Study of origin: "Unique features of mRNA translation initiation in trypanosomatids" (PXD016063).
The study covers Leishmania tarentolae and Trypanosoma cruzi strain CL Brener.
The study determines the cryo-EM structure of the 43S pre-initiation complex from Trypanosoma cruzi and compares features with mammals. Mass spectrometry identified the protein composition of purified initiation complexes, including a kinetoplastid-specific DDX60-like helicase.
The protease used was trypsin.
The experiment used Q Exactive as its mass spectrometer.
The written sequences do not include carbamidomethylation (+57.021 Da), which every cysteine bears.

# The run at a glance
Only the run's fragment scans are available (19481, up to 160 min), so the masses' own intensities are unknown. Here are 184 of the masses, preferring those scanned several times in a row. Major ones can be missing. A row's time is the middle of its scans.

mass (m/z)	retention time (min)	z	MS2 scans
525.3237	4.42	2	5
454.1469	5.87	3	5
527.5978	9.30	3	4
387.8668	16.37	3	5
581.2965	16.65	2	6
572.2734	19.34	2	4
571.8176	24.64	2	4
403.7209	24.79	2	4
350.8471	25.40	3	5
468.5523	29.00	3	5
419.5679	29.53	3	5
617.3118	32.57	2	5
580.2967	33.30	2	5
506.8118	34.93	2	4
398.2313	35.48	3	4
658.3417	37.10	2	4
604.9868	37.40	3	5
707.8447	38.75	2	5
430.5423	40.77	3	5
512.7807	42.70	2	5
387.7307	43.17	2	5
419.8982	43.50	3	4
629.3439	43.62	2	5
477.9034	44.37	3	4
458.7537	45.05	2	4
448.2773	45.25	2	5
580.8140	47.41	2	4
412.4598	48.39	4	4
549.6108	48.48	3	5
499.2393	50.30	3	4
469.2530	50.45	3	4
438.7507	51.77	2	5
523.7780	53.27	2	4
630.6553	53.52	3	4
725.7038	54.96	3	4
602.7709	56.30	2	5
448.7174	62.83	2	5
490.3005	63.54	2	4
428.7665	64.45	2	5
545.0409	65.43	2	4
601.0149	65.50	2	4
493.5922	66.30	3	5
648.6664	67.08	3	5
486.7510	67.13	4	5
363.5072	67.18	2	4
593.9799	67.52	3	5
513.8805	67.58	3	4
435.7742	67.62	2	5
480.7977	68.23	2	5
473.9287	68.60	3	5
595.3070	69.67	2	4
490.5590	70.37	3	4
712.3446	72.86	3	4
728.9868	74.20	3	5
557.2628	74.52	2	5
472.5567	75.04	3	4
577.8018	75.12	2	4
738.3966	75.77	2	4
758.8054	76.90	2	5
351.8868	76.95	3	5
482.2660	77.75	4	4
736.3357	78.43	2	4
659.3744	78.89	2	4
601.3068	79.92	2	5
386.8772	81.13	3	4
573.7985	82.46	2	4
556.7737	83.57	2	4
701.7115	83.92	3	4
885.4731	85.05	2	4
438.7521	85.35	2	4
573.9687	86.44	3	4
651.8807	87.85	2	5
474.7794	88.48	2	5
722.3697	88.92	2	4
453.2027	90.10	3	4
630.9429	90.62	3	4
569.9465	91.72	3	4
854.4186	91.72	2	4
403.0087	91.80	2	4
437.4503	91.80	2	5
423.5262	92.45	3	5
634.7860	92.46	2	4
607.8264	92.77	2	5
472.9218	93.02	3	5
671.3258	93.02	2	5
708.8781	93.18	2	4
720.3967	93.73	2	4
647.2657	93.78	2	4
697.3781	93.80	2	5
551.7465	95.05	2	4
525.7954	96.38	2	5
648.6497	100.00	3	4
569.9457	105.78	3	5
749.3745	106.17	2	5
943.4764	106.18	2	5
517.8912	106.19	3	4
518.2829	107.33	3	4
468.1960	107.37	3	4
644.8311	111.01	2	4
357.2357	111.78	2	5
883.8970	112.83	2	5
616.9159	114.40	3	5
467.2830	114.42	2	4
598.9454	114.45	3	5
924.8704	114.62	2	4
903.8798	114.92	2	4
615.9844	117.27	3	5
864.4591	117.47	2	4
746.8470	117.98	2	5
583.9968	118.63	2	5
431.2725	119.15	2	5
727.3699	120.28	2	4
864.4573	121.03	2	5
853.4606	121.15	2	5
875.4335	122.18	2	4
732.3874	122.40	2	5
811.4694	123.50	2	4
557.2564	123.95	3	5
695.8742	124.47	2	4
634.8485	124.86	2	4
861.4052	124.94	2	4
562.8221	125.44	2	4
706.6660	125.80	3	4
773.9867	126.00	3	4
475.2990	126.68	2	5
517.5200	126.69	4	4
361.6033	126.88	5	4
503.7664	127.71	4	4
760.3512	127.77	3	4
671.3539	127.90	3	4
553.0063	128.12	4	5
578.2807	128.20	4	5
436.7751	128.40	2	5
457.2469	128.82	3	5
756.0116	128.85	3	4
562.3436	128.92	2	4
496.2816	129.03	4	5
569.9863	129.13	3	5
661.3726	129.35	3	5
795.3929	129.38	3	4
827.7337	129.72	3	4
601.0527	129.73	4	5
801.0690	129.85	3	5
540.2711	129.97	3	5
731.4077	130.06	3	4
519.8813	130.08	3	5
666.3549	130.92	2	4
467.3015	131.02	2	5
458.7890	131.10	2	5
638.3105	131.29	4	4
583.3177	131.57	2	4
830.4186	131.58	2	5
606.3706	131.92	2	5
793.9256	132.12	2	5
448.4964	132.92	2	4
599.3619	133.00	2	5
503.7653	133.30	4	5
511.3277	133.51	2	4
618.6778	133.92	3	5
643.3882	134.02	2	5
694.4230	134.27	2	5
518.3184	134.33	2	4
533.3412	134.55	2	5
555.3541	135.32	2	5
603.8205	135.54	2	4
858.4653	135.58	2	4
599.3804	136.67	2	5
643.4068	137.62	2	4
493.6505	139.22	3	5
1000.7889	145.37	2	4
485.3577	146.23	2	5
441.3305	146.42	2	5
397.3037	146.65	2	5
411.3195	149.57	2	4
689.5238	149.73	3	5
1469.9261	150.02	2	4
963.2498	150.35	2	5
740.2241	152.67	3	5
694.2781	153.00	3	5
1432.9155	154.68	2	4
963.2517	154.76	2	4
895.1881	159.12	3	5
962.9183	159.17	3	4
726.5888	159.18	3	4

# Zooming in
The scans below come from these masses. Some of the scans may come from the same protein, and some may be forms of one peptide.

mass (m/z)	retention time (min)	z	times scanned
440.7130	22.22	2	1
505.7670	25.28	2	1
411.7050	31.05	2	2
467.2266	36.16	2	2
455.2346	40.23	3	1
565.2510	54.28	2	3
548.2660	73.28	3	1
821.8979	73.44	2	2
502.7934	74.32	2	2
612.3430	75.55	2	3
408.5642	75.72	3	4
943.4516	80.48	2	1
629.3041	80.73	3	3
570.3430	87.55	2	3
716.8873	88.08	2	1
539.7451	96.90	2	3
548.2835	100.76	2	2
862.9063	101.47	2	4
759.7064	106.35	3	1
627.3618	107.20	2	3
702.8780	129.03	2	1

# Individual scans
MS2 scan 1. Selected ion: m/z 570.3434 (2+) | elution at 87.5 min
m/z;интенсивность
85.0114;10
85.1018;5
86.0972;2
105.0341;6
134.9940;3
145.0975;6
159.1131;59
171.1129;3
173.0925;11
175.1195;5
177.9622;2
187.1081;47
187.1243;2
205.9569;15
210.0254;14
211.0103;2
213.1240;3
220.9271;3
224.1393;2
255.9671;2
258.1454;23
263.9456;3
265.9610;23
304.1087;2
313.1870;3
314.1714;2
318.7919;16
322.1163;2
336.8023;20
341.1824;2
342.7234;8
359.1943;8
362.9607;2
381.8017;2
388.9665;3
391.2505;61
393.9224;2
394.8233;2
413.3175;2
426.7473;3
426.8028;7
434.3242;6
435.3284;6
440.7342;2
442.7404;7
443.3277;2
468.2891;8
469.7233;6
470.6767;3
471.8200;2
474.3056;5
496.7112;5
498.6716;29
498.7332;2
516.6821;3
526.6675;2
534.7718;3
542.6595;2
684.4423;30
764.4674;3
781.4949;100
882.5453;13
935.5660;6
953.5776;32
Top candidate: SVATPPISVIR (confidence 0.99)
Protein: Uncharacterized protein (Tc00.1047053510533.100, Q4DX04, Trypanosoma cruzi)
Matched peaks: [(86.0972, "imm. L/I"), (145.0975, "int. AT-CO"), (159.1131, "a2"), (171.1129, "int. VA"), (173.0925, "int. AT"), (175.1195, "y1"), (187.1081, "b2"), (258.1454, "b3"), (341.1824, "b4-H2O"), (342.7234, "y6²⁺"), (359.1943, "b4"), (391.2505, "y7²⁺"), (468.2891, "y9-H2O²⁺"), (474.3056, "y4"), (684.4423, "y6"), (764.4674, "y7-NH3"), (781.4949, "y7"), (882.5453, "y8"), (935.5660, "y9-H2O"), (953.5776, "y9")]

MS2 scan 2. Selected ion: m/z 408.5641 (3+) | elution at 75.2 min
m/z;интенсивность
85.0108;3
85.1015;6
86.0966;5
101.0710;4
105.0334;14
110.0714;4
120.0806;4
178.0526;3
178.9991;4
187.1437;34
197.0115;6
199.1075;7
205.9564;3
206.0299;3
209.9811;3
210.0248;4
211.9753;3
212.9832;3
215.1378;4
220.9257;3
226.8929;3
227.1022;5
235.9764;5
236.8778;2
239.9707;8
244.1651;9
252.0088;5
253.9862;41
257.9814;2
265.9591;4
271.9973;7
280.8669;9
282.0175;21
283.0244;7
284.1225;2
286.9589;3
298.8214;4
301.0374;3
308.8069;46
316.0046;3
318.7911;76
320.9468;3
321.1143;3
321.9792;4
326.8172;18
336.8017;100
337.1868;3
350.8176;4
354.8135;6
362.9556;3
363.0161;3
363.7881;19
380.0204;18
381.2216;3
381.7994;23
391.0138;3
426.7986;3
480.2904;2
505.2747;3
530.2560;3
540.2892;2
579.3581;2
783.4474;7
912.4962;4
Top candidate: TLPEGFVVHPK (confidence 0.90)
Protein: oxoglutarate dehydrogenase (succinyl-transferring) (Tc00.1047053510717.30, Q4CTE8, Trypanosoma cruzi)
Matched peaks: [(86.0966, "imm. L/I"), (110.0714, "imm. H"), (120.0806, "imm. F"), (187.1437, "a2"), (215.1378, "b2"), (244.1651, "y2"), (337.1868, "y9³⁺"), (381.2216, "y3"), (480.2904, "y4"), (505.2747, "y9²⁺"), (579.3581, "y5"), (783.4474, "y7"), (912.4962, "y8")]

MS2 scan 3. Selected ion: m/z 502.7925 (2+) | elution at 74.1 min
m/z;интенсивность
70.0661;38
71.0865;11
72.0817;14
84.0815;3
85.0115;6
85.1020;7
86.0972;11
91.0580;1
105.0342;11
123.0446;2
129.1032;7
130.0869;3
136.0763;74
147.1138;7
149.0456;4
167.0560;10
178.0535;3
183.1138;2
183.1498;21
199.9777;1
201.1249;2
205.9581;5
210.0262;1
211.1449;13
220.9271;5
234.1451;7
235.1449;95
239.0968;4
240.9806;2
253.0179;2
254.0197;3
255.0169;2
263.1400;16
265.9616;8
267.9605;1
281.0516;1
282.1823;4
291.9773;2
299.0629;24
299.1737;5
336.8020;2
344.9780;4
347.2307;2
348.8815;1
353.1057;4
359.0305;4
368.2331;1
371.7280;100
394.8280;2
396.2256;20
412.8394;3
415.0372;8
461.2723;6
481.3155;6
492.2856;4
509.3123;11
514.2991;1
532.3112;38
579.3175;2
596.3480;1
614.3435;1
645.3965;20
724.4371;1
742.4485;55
Top candidate: YVPLANISK (confidence 0.99)
Protein: oxoglutarate dehydrogenase (succinyl-transferring) (Tc00.1047053510717.30, Q4CTE8, Trypanosoma cruzi)
Matched peaks: [(70.0661, "imm. P"), (72.0817, "imm. V"), (84.0815, "imm. K-NH3"), (86.0972, "imm. L/I"), (129.1032, "y1-H2O"), (130.0869, "y1-NH3"), (136.0763, "imm. Y"), (147.1138, "y1"), (183.1138, "int. IS-H2O"), (183.1498, "int. PL-CO"), (201.1249, "int. IS"), (211.1449, "int. PL"), (234.1451, "y2"), (235.1449, "a2"), (263.1400, "b2"), (282.1823, "int. PLA"), (299.1737, "int. LAN"), (347.2307, "y3"), (371.7280, "y7²⁺"), (396.2256, "int. PLAN"), (461.2723, "y4"), (509.3123, "int. PLANI"), (514.2991, "y5-H2O"), (532.3112, "y5"), (645.3965, "y6"), (724.4371, "y7-H2O"), (742.4485, "y7")]

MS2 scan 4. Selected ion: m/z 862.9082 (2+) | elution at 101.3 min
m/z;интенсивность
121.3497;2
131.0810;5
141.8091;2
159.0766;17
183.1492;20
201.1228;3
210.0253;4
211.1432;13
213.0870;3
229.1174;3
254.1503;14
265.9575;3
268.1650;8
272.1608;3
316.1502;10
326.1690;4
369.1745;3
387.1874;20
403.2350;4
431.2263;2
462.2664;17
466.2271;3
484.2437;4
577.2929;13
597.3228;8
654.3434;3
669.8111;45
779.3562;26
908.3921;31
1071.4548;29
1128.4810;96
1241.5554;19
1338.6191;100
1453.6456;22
Top candidate: ASIDPLGYESDDSISR (confidence 0.90)
Protein: oxoglutarate dehydrogenase (succinyl-transferring) (Tc00.1047053510717.30, Q4CTE8, Trypanosoma cruzi)
Matched peaks: [(131.0810, "a2"), (159.0766, "b2"), (183.1492, "int. PL-CO"), (201.1228, "int. SI"), (211.1432, "int. PL"), (213.0870, "int. DP"), (229.1174, "int. ID"), (254.1503, "b3-H2O"), (268.1650, "int. PLG"), (272.1608, "b3"), (316.1502, "int. SID"), (326.1690, "int. IDP"), (369.1745, "b4-H2O"), (387.1874, "b4"), (431.2263, "int. PLGY"), (462.2664, "y4"), (466.2271, "b5-H2O"), (484.2437, "b5"), (577.2929, "y5"), (597.3228, "b6"), (654.3434, "b7"), (669.8111, "y12²⁺"), (779.3562, "y7"), (908.3921, "y8"), (1071.4548, "y9"), (1128.4810, "y10"), (1241.5554, "y11"), (1338.6191, "y12"), (1453.6456, "y13")]

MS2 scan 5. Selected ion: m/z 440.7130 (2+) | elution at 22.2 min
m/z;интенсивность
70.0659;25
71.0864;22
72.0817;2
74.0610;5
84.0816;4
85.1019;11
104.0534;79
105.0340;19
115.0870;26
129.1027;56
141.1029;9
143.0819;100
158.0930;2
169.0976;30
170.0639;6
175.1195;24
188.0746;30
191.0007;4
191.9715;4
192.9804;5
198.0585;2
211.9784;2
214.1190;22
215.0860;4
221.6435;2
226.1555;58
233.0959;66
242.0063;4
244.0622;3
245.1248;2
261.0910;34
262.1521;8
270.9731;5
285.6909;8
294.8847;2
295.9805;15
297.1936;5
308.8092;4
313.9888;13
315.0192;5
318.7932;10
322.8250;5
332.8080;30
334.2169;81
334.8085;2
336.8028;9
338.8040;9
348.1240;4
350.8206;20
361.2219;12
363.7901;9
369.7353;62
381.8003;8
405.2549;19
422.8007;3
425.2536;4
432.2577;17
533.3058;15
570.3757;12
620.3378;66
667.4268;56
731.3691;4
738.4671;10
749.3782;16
Top candidate: MESTAVSR (confidence 0.99)
Protein: oxoglutarate dehydrogenase (succinyl-transferring) (Tc00.1047053510717.30, Q4CTE8, Trypanosoma cruzi)
Matched peaks: [(72.0817, "imm. V"), (74.0610, "imm. T"), (104.0534, "imm. M"), (158.0930, "y1-NH3"), (175.1195, "y1"), (233.0959, "a2"), (245.1248, "y2-NH3"), (261.0910, "b2"), (262.1521, "y2"), (348.1240, "b3"), (361.2219, "y3"), (432.2577, "y4"), (533.3058, "y5"), (620.3378, "y6"), (731.3691, "y7-H2O"), (749.3782, "y7")]

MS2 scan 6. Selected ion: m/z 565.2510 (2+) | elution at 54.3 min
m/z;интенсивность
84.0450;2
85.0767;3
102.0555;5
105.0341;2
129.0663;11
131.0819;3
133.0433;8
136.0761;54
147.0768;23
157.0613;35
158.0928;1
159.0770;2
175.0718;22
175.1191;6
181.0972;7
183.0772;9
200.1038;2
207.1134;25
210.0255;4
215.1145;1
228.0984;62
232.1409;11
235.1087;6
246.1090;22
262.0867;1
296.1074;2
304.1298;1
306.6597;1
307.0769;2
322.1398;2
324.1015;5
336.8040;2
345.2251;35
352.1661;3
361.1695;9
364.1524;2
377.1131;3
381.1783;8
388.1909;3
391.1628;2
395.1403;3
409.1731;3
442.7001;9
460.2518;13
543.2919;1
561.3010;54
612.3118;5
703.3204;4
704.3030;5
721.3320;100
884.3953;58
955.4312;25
Top candidate: SSAYCTDLGR (confidence 0.99)
Protein: oxoglutarate dehydrogenase (succinyl-transferring) (Tc00.1047053510717.30, Q4CTE8, Trypanosoma cruzi)
Matched peaks: [(131.0819, "int. SA-CO"), (133.0433, "imm. C(cam)"), (136.0761, "imm. Y"), (147.0768, "a2"), (157.0613, "b2-H2O"), (158.0928, "y1-NH3"), (159.0770, "int. SA"), (175.0718, "b2"), (175.1191, "y1"), (207.1134, "int. AY-CO"), (215.1145, "y2-NH3"), (228.0984, "b3-H2O"), (232.1409, "y2"), (235.1087, "int. AY"), (246.1090, "b3"), (262.0867, "int. CT"), (296.1074, "int. YC-CO"), (304.1298, "int. SAY-H2O"), (322.1398, "int. SAY"), (324.1015, "int. YC"), (345.2251, "y3"), (352.1661, "y6-H2O²⁺"), (361.1695, "y6²⁺"), (377.1131, "int. CTD"), (381.1783, "a4"), (391.1628, "b4-H2O"), (395.1403, "int. AYC"), (409.1731, "b4"), (442.7001, "y7²⁺"), (460.2518, "y4"), (543.2919, "y5-H2O"), (561.3010, "y5"), (703.3204, "y6-H2O"), (704.3030, "y6-NH3"), (721.3320, "y6"), (884.3953, "y7"), (955.4312, "y8")]

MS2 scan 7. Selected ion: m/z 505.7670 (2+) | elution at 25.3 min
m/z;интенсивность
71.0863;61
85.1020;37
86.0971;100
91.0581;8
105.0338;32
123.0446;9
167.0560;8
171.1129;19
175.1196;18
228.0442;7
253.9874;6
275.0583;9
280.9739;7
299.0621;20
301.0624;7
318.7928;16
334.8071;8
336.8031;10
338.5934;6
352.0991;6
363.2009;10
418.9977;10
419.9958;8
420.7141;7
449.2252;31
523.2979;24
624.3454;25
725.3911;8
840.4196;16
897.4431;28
Top candidate: IGDTTGYKR (confidence 0.99)
Protein: Uncharacterized protein (Tc00.1047053510533.100, Q4DX04, Trypanosoma cruzi)
Matched peaks: [(86.0971, "imm. L/I"), (171.1129, "b2"), (175.1196, "y1"), (363.2009, "y6²⁺"), (420.7141, "y7²⁺"), (449.2252, "y8²⁺"), (523.2979, "y4"), (624.3454, "y5"), (725.3911, "y6"), (840.4196, "y7"), (897.4431, "y8")]

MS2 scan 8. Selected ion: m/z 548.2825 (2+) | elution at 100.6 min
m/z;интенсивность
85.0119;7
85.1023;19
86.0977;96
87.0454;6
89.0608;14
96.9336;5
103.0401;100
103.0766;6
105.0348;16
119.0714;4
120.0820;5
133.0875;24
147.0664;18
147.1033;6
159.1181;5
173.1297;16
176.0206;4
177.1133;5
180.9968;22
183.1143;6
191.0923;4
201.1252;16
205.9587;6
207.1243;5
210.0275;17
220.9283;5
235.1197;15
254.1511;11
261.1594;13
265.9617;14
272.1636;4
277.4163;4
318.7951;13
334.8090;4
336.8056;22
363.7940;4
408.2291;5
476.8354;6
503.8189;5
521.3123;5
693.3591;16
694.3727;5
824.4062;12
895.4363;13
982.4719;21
Top candidate: ISAMGDLFNK (confidence 0.90)
Protein: oxoglutarate dehydrogenase (succinyl-transferring) (Tc00.1047053510717.30, Q4CTE8, Trypanosoma cruzi)
Matched peaks: [(86.0977, "imm. L/I"), (120.0820, "imm. F"), (173.1297, "a2"), (183.1143, "b2-H2O"), (201.1252, "b2"), (254.1511, "b3-H2O"), (261.1594, "y2"), (272.1636, "b3"), (408.2291, "y3"), (521.3123, "y4"), (693.3591, "y6"), (824.4062, "y7"), (895.4363, "y8"), (982.4719, "y9")]

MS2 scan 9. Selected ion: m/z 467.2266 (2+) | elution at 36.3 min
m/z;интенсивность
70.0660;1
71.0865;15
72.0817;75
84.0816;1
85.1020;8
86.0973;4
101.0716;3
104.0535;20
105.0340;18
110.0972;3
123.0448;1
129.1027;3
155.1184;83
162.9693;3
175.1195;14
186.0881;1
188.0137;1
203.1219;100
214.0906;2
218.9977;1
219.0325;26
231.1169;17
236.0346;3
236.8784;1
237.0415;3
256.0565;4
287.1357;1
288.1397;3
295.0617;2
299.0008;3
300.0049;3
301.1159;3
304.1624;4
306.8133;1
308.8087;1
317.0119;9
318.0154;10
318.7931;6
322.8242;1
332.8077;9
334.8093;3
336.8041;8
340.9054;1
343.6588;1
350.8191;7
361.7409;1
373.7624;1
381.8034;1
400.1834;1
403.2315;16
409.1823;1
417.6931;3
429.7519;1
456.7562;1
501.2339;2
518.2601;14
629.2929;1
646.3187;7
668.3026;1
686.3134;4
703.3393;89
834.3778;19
Top candidate: VMGQDVER (confidence 0.99)
Protein: oxoglutarate dehydrogenase (succinyl-transferring) (Tc00.1047053510717.30, Q4CTE8, Trypanosoma cruzi)
Matched peaks: [(72.0817, "imm. V"), (101.0716, "imm. Q"), (104.0535, "imm. M"), (175.1195, "y1"), (186.0881, "int. GQ"), (203.1219, "a2"), (231.1169, "b2"), (287.1357, "y2-NH3"), (288.1397, "b3"), (301.1159, "int. GQD"), (304.1624, "y2"), (343.6588, "y6-NH3²⁺"), (400.1834, "int. GQDV"), (403.2315, "y3"), (409.1823, "y7-NH3²⁺"), (417.6931, "y7²⁺"), (501.2339, "y4-NH3"), (518.2601, "y4"), (629.2929, "y5-NH3"), (646.3187, "y5"), (686.3134, "y6-NH3"), (703.3393, "y6"), (834.3778, "y7")]

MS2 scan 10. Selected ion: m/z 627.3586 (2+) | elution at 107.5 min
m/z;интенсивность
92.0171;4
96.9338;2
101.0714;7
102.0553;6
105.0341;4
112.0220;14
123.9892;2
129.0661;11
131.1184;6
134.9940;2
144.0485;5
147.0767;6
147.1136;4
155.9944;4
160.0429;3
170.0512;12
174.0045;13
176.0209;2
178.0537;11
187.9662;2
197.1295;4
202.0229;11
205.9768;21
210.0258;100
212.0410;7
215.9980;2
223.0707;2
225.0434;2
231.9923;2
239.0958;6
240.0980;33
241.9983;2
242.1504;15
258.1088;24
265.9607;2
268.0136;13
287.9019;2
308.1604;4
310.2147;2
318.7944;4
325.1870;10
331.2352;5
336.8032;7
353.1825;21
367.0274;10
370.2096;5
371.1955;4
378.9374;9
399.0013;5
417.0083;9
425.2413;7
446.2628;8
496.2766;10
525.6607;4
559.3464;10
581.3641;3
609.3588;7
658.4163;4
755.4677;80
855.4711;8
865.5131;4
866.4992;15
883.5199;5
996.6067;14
Top candidate: EQLQPVLDALK (confidence 0.99)
Protein: oxoglutarate dehydrogenase (succinyl-transferring) (Tc00.1047053510717.30, Q4CTE8, Trypanosoma cruzi)
Matched peaks: [(101.0714, "imm. Q"), (102.0553, "a1"), (147.1136, "y1"), (240.0980, "b2-H2O"), (258.1088, "b2"), (310.2147, "int. PVL"), (325.1870, "int. QPV"), (331.2352, "y3"), (353.1825, "b3-H2O"), (370.2096, "int. QLQ"), (371.1955, "b3"), (425.2413, "int. PVLD"), (446.2628, "y4"), (496.2766, "int. PVLDA"), (559.3464, "y5"), (609.3588, "int. PVLDAL"), (658.4163, "y6"), (755.4677, "y7"), (865.5131, "y8-H2O"), (866.4992, "y8-NH3"), (883.5199, "y8"), (996.6067, "y9")]

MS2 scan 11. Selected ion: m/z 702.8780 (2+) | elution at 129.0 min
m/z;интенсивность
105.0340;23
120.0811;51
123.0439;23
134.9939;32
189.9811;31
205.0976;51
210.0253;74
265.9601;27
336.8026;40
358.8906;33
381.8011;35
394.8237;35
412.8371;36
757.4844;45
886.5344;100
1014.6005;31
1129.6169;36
Top candidate: FGADGAESLVIGLR (confidence 0.90)
Protein: oxoglutarate dehydrogenase (succinyl-transferring) (Tc00.1047053510717.30, Q4CTE8, Trypanosoma cruzi)
Matched peaks: [(120.0811, "imm. F"), (205.0976, "b2"), (757.4844, "y7"), (886.5344, "y8"), (1014.6005, "y10"), (1129.6169, "y11")]

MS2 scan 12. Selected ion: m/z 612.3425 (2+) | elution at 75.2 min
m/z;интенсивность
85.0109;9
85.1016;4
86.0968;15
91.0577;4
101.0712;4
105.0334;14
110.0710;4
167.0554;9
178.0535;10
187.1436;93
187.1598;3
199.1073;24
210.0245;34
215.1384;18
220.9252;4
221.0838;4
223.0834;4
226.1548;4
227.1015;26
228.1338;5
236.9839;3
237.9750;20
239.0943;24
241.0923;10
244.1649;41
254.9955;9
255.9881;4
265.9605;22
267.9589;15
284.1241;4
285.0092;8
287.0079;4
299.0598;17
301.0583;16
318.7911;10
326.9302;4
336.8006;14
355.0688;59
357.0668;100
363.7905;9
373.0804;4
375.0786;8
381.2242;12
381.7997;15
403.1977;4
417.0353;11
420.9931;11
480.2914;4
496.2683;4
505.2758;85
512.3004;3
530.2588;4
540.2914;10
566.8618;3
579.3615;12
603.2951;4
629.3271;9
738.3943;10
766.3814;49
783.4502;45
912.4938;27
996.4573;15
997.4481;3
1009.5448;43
The same neutral mass as scan 2, at another charge and at about the same time. Recurring here: scan 2's b2, y2, y3, y4, y5, y7, y8 and y9²⁺.
Top candidate: TLPEGFVVHPK (confidence 0.99)
Protein: oxoglutarate dehydrogenase (succinyl-transferring) (Tc00.1047053510717.30, Q4CTE8, Trypanosoma cruzi)
Matched peaks: [(86.0968, "imm. L/I"), (110.0710, "imm. H"), (187.1436, "a2"), (215.1384, "b2"), (226.1548, "y2-H2O"), (244.1649, "y2"), (284.1241, "int. PEG"), (381.2242, "y3"), (480.2914, "y4"), (496.2683, "y9-H2O²⁺"), (505.2758, "y9²⁺"), (530.2588, "int. PEGFV"), (579.3615, "y5"), (629.3271, "int. PEGFVV"), (783.4502, "y7"), (912.4938, "y8"), (1009.5448, "y9")]

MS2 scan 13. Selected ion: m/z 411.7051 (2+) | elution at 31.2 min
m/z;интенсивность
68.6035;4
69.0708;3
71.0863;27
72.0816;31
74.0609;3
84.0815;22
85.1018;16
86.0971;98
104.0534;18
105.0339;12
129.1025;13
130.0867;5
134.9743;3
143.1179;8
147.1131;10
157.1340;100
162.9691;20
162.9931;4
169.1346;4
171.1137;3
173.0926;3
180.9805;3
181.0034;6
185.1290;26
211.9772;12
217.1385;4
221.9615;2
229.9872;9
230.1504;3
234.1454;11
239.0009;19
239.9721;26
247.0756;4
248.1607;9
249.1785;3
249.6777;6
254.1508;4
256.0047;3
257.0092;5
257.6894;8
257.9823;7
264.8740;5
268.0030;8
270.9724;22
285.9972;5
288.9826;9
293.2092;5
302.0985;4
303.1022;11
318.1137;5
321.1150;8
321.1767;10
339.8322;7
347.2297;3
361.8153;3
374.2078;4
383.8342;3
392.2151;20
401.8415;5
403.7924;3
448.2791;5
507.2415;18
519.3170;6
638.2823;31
Top candidate: ALMDASSK (confidence 0.99)
Protein: oxoglutarate dehydrogenase (succinyl-transferring) (Tc00.1047053510717.30, Q4CTE8, Trypanosoma cruzi)
Matched peaks: [(84.0815, "imm. K-NH3"), (86.0971, "imm. L/I"), (104.0534, "imm. M"), (129.1025, "y1-H2O"), (130.0867, "y1-NH3"), (147.1131, "y1"), (157.1340, "a2"), (185.1290, "b2"), (234.1454, "y2"), (247.0756, "int. MD"), (318.1137, "int. MDA"), (321.1767, "y3"), (374.2078, "y4-H2O"), (392.2151, "y4"), (507.2415, "y5"), (638.2823, "y6")]

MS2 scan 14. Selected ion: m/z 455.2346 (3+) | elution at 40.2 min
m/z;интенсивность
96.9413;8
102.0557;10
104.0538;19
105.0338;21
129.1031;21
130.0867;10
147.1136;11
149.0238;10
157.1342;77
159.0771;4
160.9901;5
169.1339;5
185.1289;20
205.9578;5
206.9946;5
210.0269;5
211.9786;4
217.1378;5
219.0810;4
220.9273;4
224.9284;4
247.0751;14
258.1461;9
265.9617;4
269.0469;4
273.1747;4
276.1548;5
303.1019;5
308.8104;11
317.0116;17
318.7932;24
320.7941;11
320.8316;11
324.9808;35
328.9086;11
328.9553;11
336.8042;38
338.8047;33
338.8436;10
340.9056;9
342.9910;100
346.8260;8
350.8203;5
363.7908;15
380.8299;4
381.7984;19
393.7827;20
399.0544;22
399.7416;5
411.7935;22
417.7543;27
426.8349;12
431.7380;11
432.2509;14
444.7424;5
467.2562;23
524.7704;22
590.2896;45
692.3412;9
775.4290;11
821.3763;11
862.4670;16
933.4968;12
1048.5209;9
Relative to scan 13, the neutral mass is about 541.29 Da heavier. Recurring here: that scan's b2 and y1. Shifted by that mass: scan 13's y2 to 775.4290 (y7 here), y3 to 862.4670 (y8 here), y4 to 933.4968 (y9 here), y5 to 1048.5209 (y10 here).
Top candidate: ALMDASSKQGVEK (confidence 0.99)
Protein: oxoglutarate dehydrogenase (succinyl-transferring) (Tc00.1047053510717.30, Q4CTE8, Trypanosoma cruzi)
Matched peaks: [(102.0557, "imm. E"), (104.0538, "imm. M"), (129.1031, "y1-H2O"), (130.0867, "y1-NH3"), (147.1136, "y1"), (157.1342, "a2"), (185.1289, "b2"), (258.1461, "y2-H2O"), (276.1548, "y2"), (431.7380, "y8²⁺"), (432.2509, "y4"), (467.2562, "y9²⁺"), (524.7704, "y10²⁺"), (590.2896, "y11²⁺"), (775.4290, "y7"), (862.4670, "y8"), (933.4968, "y9"), (1048.5209, "y10")]

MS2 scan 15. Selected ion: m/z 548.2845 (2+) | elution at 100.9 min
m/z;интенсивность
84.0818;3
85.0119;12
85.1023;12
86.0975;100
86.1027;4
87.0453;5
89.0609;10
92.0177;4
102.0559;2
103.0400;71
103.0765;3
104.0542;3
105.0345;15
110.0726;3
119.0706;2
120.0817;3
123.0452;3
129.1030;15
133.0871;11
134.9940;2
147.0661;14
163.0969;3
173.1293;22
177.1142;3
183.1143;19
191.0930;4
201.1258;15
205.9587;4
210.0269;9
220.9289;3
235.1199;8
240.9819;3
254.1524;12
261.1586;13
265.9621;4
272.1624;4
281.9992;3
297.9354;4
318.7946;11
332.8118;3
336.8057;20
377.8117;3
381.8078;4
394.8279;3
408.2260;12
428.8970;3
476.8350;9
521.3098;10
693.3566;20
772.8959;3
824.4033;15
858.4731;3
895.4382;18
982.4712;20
Same precursor as scan 8 and at about the same time. Recurring here: scan 8's b3, y2, y3, y4, y6, y7, y8 and y9.
Top candidate: ISAMGDLFNK (confidence 0.90)
Protein: oxoglutarate dehydrogenase (succinyl-transferring) (Tc00.1047053510717.30, Q4CTE8, Trypanosoma cruzi)
Matched peaks: [(84.0818, "imm. K-NH3"), (86.0975, "imm. L/I"), (104.0542, "imm. M"), (120.0817, "imm. F"), (129.1030, "y1-H2O"), (173.1293, "a2"), (183.1143, "b2-H2O"), (201.1258, "b2"), (254.1524, "b3-H2O"), (261.1586, "y2"), (272.1624, "b3"), (408.2260, "y3"), (521.3098, "y4"), (693.3566, "y6"), (824.4033, "y7"), (895.4382, "y8"), (982.4712, "y9")]

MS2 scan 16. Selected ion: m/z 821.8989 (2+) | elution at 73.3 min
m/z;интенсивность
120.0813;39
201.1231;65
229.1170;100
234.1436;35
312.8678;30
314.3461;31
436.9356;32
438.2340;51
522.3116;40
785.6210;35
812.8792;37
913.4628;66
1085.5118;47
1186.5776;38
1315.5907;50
Top candidate: EVVETGDGGYNPLHR (confidence 0.90)
Protein: oxoglutarate dehydrogenase (succinyl-transferring) (Tc00.1047053510717.30, Q4CTE8, Trypanosoma cruzi)
Matched peaks: [(201.1231, "a2"), (229.1170, "b2"), (522.3116, "y4"), (812.8792, "parent-H2O²⁺"), (913.4628, "y8"), (1085.5118, "y10"), (1315.5907, "y12")]

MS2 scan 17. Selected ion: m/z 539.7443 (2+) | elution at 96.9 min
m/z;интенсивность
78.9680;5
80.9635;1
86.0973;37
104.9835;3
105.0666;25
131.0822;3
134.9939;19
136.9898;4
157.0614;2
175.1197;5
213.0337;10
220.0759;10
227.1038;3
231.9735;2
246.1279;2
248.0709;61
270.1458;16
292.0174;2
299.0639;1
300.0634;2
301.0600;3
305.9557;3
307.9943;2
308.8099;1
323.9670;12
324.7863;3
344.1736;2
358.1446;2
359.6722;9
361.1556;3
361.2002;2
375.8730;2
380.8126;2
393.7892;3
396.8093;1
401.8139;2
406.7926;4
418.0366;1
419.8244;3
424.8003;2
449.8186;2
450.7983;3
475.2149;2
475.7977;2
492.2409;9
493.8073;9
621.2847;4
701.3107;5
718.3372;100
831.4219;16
Top candidate: SCIPEMWR (confidence 0.99)
Protein: oxoglutarate dehydrogenase (succinyl-transferring) (Tc00.1047053510717.30, Q4CTE8, Trypanosoma cruzi)
Matched peaks: [(86.0973, "imm. L/I"), (175.1197, "y1"), (220.0759, "a2"), (227.1038, "int. PE"), (248.0709, "b2"), (344.1736, "y2-NH3"), (358.1446, "int. PEM"), (359.6722, "y5²⁺"), (361.1556, "b3"), (361.2002, "y2"), (475.2149, "y3-NH3"), (492.2409, "y3"), (621.2847, "y4"), (701.3107, "y5-NH3"), (718.3372, "y5"), (831.4219, "y6")]

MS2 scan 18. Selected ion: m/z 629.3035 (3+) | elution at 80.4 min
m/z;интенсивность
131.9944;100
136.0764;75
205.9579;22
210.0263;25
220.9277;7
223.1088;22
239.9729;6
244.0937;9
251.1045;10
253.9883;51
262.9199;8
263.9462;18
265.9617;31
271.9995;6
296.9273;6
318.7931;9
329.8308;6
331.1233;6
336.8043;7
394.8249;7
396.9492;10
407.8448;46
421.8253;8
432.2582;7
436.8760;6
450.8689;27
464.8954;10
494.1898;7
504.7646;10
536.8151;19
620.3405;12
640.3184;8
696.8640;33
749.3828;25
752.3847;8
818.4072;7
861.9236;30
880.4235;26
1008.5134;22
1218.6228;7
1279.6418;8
Compared with scan 5, this peptide measures about 1005.48 Da heavier. Shared peaks include that scan's y4, y6 and y7.
Top candidate: YSDQLGDVKMESTAVSR (confidence 0.99)
Protein: oxoglutarate dehydrogenase (succinyl-transferring) (Tc00.1047053510717.30, Q4CTE8, Trypanosoma cruzi)
Matched peaks: [(136.0764, "imm. Y"), (223.1088, "a2"), (244.0937, "int. DQ"), (251.1045, "b2"), (331.1233, "int. SDQ"), (432.2582, "y4"), (494.1898, "b4"), (504.7646, "y9²⁺"), (620.3405, "y6"), (640.3184, "y12²⁺"), (696.8640, "y13²⁺"), (749.3828, "y7"), (752.3847, "y14-NH3²⁺"), (818.4072, "y15²⁺"), (861.9236, "y16²⁺"), (880.4235, "y8"), (1008.5134, "y9"), (1279.6418, "y12")]

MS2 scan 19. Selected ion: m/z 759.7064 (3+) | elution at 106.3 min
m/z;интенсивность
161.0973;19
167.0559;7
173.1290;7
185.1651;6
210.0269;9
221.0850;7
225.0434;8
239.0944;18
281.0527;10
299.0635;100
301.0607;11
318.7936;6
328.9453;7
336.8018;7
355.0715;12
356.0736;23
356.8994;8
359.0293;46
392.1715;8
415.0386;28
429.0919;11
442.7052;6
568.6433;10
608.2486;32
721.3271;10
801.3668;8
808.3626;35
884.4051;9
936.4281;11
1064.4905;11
Top candidate: VLPTTSEDAVTVQQSLTDCGR (confidence 0.90)
Protein: oxoglutarate dehydrogenase (succinyl-transferring) (Tc00.1047053510717.30, Q4CTE8, Trypanosoma cruzi)
Matched peaks: [(185.1651, "a2"), (392.1715, "y3"), (608.2486, "y5"), (721.3271, "y6"), (808.3626, "y7"), (936.4281, "y8"), (1064.4905, "y9")]

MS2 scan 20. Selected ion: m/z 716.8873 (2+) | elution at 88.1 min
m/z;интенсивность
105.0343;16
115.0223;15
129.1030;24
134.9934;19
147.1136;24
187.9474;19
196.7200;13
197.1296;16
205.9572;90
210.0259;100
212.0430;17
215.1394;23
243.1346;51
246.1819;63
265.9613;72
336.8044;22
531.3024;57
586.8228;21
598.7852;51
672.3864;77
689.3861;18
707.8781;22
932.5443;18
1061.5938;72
Top candidate: ELEPFKIQSDVK (confidence 0.90)
Protein: oxoglutarate dehydrogenase (succinyl-transferring) (Tc00.1047053510717.30, Q4CTE8, Trypanosoma cruzi)
Matched peaks: [(129.1030, "y1-H2O"), (147.1136, "y1"), (215.1394, "a2"), (243.1346, "b2"), (246.1819, "y2"), (531.3024, "y9²⁺"), (586.8228, "y10-H2O²⁺"), (689.3861, "y6"), (707.8781, "parent-H2O²⁺"), (1061.5938, "y9")]

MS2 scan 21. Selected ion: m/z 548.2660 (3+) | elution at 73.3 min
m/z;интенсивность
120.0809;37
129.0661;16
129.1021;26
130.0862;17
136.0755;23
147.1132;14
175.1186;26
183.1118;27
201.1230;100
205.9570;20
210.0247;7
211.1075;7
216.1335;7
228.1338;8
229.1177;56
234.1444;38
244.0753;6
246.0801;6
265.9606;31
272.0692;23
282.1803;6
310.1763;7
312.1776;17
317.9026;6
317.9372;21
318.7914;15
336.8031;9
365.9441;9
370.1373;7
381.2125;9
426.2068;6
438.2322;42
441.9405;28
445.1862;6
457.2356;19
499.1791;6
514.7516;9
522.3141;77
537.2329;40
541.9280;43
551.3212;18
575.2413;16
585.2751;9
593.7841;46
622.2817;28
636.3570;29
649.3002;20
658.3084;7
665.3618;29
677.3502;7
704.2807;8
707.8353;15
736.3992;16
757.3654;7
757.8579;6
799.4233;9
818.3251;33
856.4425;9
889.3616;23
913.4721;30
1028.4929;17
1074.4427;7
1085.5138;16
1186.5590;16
The same neutral mass as scan 16, at another charge and at about the same time. Shared peaks include that scan's b2, y4, y8 and y10.
Top candidate: EVVETGDGGYNPLHR (confidence 0.99)
Protein: oxoglutarate dehydrogenase (succinyl-transferring) (Tc00.1047053510717.30, Q4CTE8, Trypanosoma cruzi)
Matched peaks: [(136.0755, "imm. Y"), (175.1186, "y1"), (201.1230, "a2"), (211.1075, "b2-H2O"), (229.1177, "b2"), (310.1763, "b3-H2O"), (312.1776, "y2"), (457.2356, "b4"), (514.7516, "y9²⁺"), (522.3141, "y4"), (585.2751, "y11-NH3²⁺"), (593.7841, "y11²⁺"), (636.3570, "y5"), (649.3002, "y12-H2O²⁺"), (658.3084, "y12²⁺"), (707.8353, "y13²⁺"), (757.3654, "y14²⁺"), (799.4233, "y6"), (856.4425, "y7"), (913.4721, "y8"), (1028.4929, "y9"), (1085.5138, "y10"), (1186.5590, "y11")]
Another precursor seems to contribute: QCFRENAANIGFSK/3 at m/z 547.93, with y1 147.1132, y2 234.1444, y3 381.2125, y4 438.2322, y5 551.3212, y6 665.3618, y7 736.3992

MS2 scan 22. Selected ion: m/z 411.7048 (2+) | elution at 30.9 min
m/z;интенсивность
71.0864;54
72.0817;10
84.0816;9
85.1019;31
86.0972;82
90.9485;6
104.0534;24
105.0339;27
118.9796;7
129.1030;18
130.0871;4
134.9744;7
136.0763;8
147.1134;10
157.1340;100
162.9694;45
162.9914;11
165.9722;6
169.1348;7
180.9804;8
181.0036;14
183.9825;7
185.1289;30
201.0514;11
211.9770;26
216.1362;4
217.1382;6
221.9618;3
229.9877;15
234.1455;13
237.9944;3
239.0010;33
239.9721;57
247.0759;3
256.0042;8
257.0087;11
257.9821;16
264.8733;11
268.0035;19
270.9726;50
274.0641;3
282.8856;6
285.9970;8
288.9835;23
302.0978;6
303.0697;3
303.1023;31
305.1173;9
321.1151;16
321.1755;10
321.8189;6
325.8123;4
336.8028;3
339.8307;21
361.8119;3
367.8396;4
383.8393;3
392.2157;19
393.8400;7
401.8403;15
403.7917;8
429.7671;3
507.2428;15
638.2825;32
The same precursor as scan 13 and at about the same time. Recurring here: scan 13's b2, y1, y2, y3, y4, y5 and y6.
Top candidate: ALMDASSK (confidence 0.99)
Protein: oxoglutarate dehydrogenase (succinyl-transferring) (Tc00.1047053510717.30, Q4CTE8, Trypanosoma cruzi)
Matched peaks: [(84.0816, "imm. K-NH3"), (86.0972, "imm. L/I"), (104.0534, "imm. M"), (129.1030, "y1-H2O"), (130.0871, "y1-NH3"), (147.1134, "y1"), (157.1340, "a2"), (185.1289, "b2"), (216.1362, "y2-H2O"), (234.1455, "y2"), (321.1755, "y3"), (392.2157, "y4"), (507.2428, "y5"), (638.2825, "y6")]

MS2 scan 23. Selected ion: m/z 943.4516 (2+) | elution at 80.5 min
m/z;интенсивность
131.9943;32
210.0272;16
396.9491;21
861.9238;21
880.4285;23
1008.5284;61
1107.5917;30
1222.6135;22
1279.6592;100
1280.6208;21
The same neutral mass as scan 18, at another charge and at about the same time. Shared peaks include scan 18's y8, y9, y12 and y16²⁺.
Top candidate: YSDQLGDVKMESTAVSR (confidence 0.90)
Protein: oxoglutarate dehydrogenase (succinyl-transferring) (Tc00.1047053510717.30, Q4CTE8, Trypanosoma cruzi)
Matched peaks: [(861.9238, "y16²⁺"), (880.4285, "y8"), (1008.5284, "y9"), (1107.5917, "y10"), (1222.6135, "y11"), (1279.6592, "y12")]

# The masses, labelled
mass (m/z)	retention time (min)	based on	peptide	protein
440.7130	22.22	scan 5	MESTAVSR	oxoglutarate dehydrogenase (succinyl-transferring) (Q4CTE8)
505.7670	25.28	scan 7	IGDTTGYKR	Uncharacterized protein (Q4DX04)
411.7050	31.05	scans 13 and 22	ALMDASSK	oxoglutarate dehydrogenase (succinyl-transferring) (Q4CTE8)
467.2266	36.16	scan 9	VMGQDVER	oxoglutarate dehydrogenase (succinyl-transferring) (Q4CTE8)
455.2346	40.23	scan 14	ALMDASSKQGVEK	oxoglutarate dehydrogenase (succinyl-transferring) (Q4CTE8)
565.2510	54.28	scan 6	SSAYCTDLGR	oxoglutarate dehydrogenase (succinyl-transferring) (Q4CTE8)
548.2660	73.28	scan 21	EVVETGDGGYNPLHR	oxoglutarate dehydrogenase (succinyl-transferring) (Q4CTE8)
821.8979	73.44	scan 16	EVVETGDGGYNPLHR	oxoglutarate dehydrogenase (succinyl-transferring) (Q4CTE8)
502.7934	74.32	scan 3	YVPLANISK	oxoglutarate dehydrogenase (succinyl-transferring) (Q4CTE8)
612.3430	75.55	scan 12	TLPEGFVVHPK	oxoglutarate dehydrogenase (succinyl-transferring) (Q4CTE8)
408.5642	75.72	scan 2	TLPEGFVVHPK	oxoglutarate dehydrogenase (succinyl-transferring) (Q4CTE8)
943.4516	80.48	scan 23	YSDQLGDVKMESTAVSR	oxoglutarate dehydrogenase (succinyl-transferring) (Q4CTE8)
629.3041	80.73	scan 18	YSDQLGDVKMESTAVSR	oxoglutarate dehydrogenase (succinyl-transferring) (Q4CTE8)
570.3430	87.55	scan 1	SVATPPISVIR	Uncharacterized protein (Q4DX04)
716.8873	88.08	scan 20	ELEPFKIQSDVK	oxoglutarate dehydrogenase (succinyl-transferring) (Q4CTE8)
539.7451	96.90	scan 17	SCIPEMWR	oxoglutarate dehydrogenase (succinyl-transferring) (Q4CTE8)
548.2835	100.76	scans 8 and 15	ISAMGDLFNK	oxoglutarate dehydrogenase (succinyl-transferring) (Q4CTE8)
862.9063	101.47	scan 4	ASIDPLGYESDDSISR	oxoglutarate dehydrogenase (succinyl-transferring) (Q4CTE8)
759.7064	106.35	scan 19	VLPTTSEDAVTVQQSLTDCGR	oxoglutarate dehydrogenase (succinyl-transferring) (Q4CTE8)
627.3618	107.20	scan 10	EQLQPVLDALK	oxoglutarate dehydrogenase (succinyl-transferring) (Q4CTE8)
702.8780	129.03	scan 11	FGADGAESLVIGLR	oxoglutarate dehydrogenase (succinyl-transferring) (Q4CTE8)

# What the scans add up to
- Scans 1 and 7: 2 peptides of Uncharacterized protein (Tc00.1047053510533.100, Q4DX04, Trypanosoma cruzi). These scans cover residues 16-26 and 77-85 of its 163 residues.
- Scans 2, 3, 4, 5, 6, 8, 9, 10, 11, 12, 13, 14, 15, 16, 17, 18, 19, 20, 21, 22 and 23: 16 peptides of oxoglutarate dehydrogenase (succinyl-transferring) (Tc00.1047053510717.30, Q4CTE8, Trypanosoma cruzi). These scans cover residues 98-118, 134-149, 231-245, 279-305, 341-352, 460-469, 533-542, 587-594, 598-636, 676-683 and 702-710 of its 1006 residues.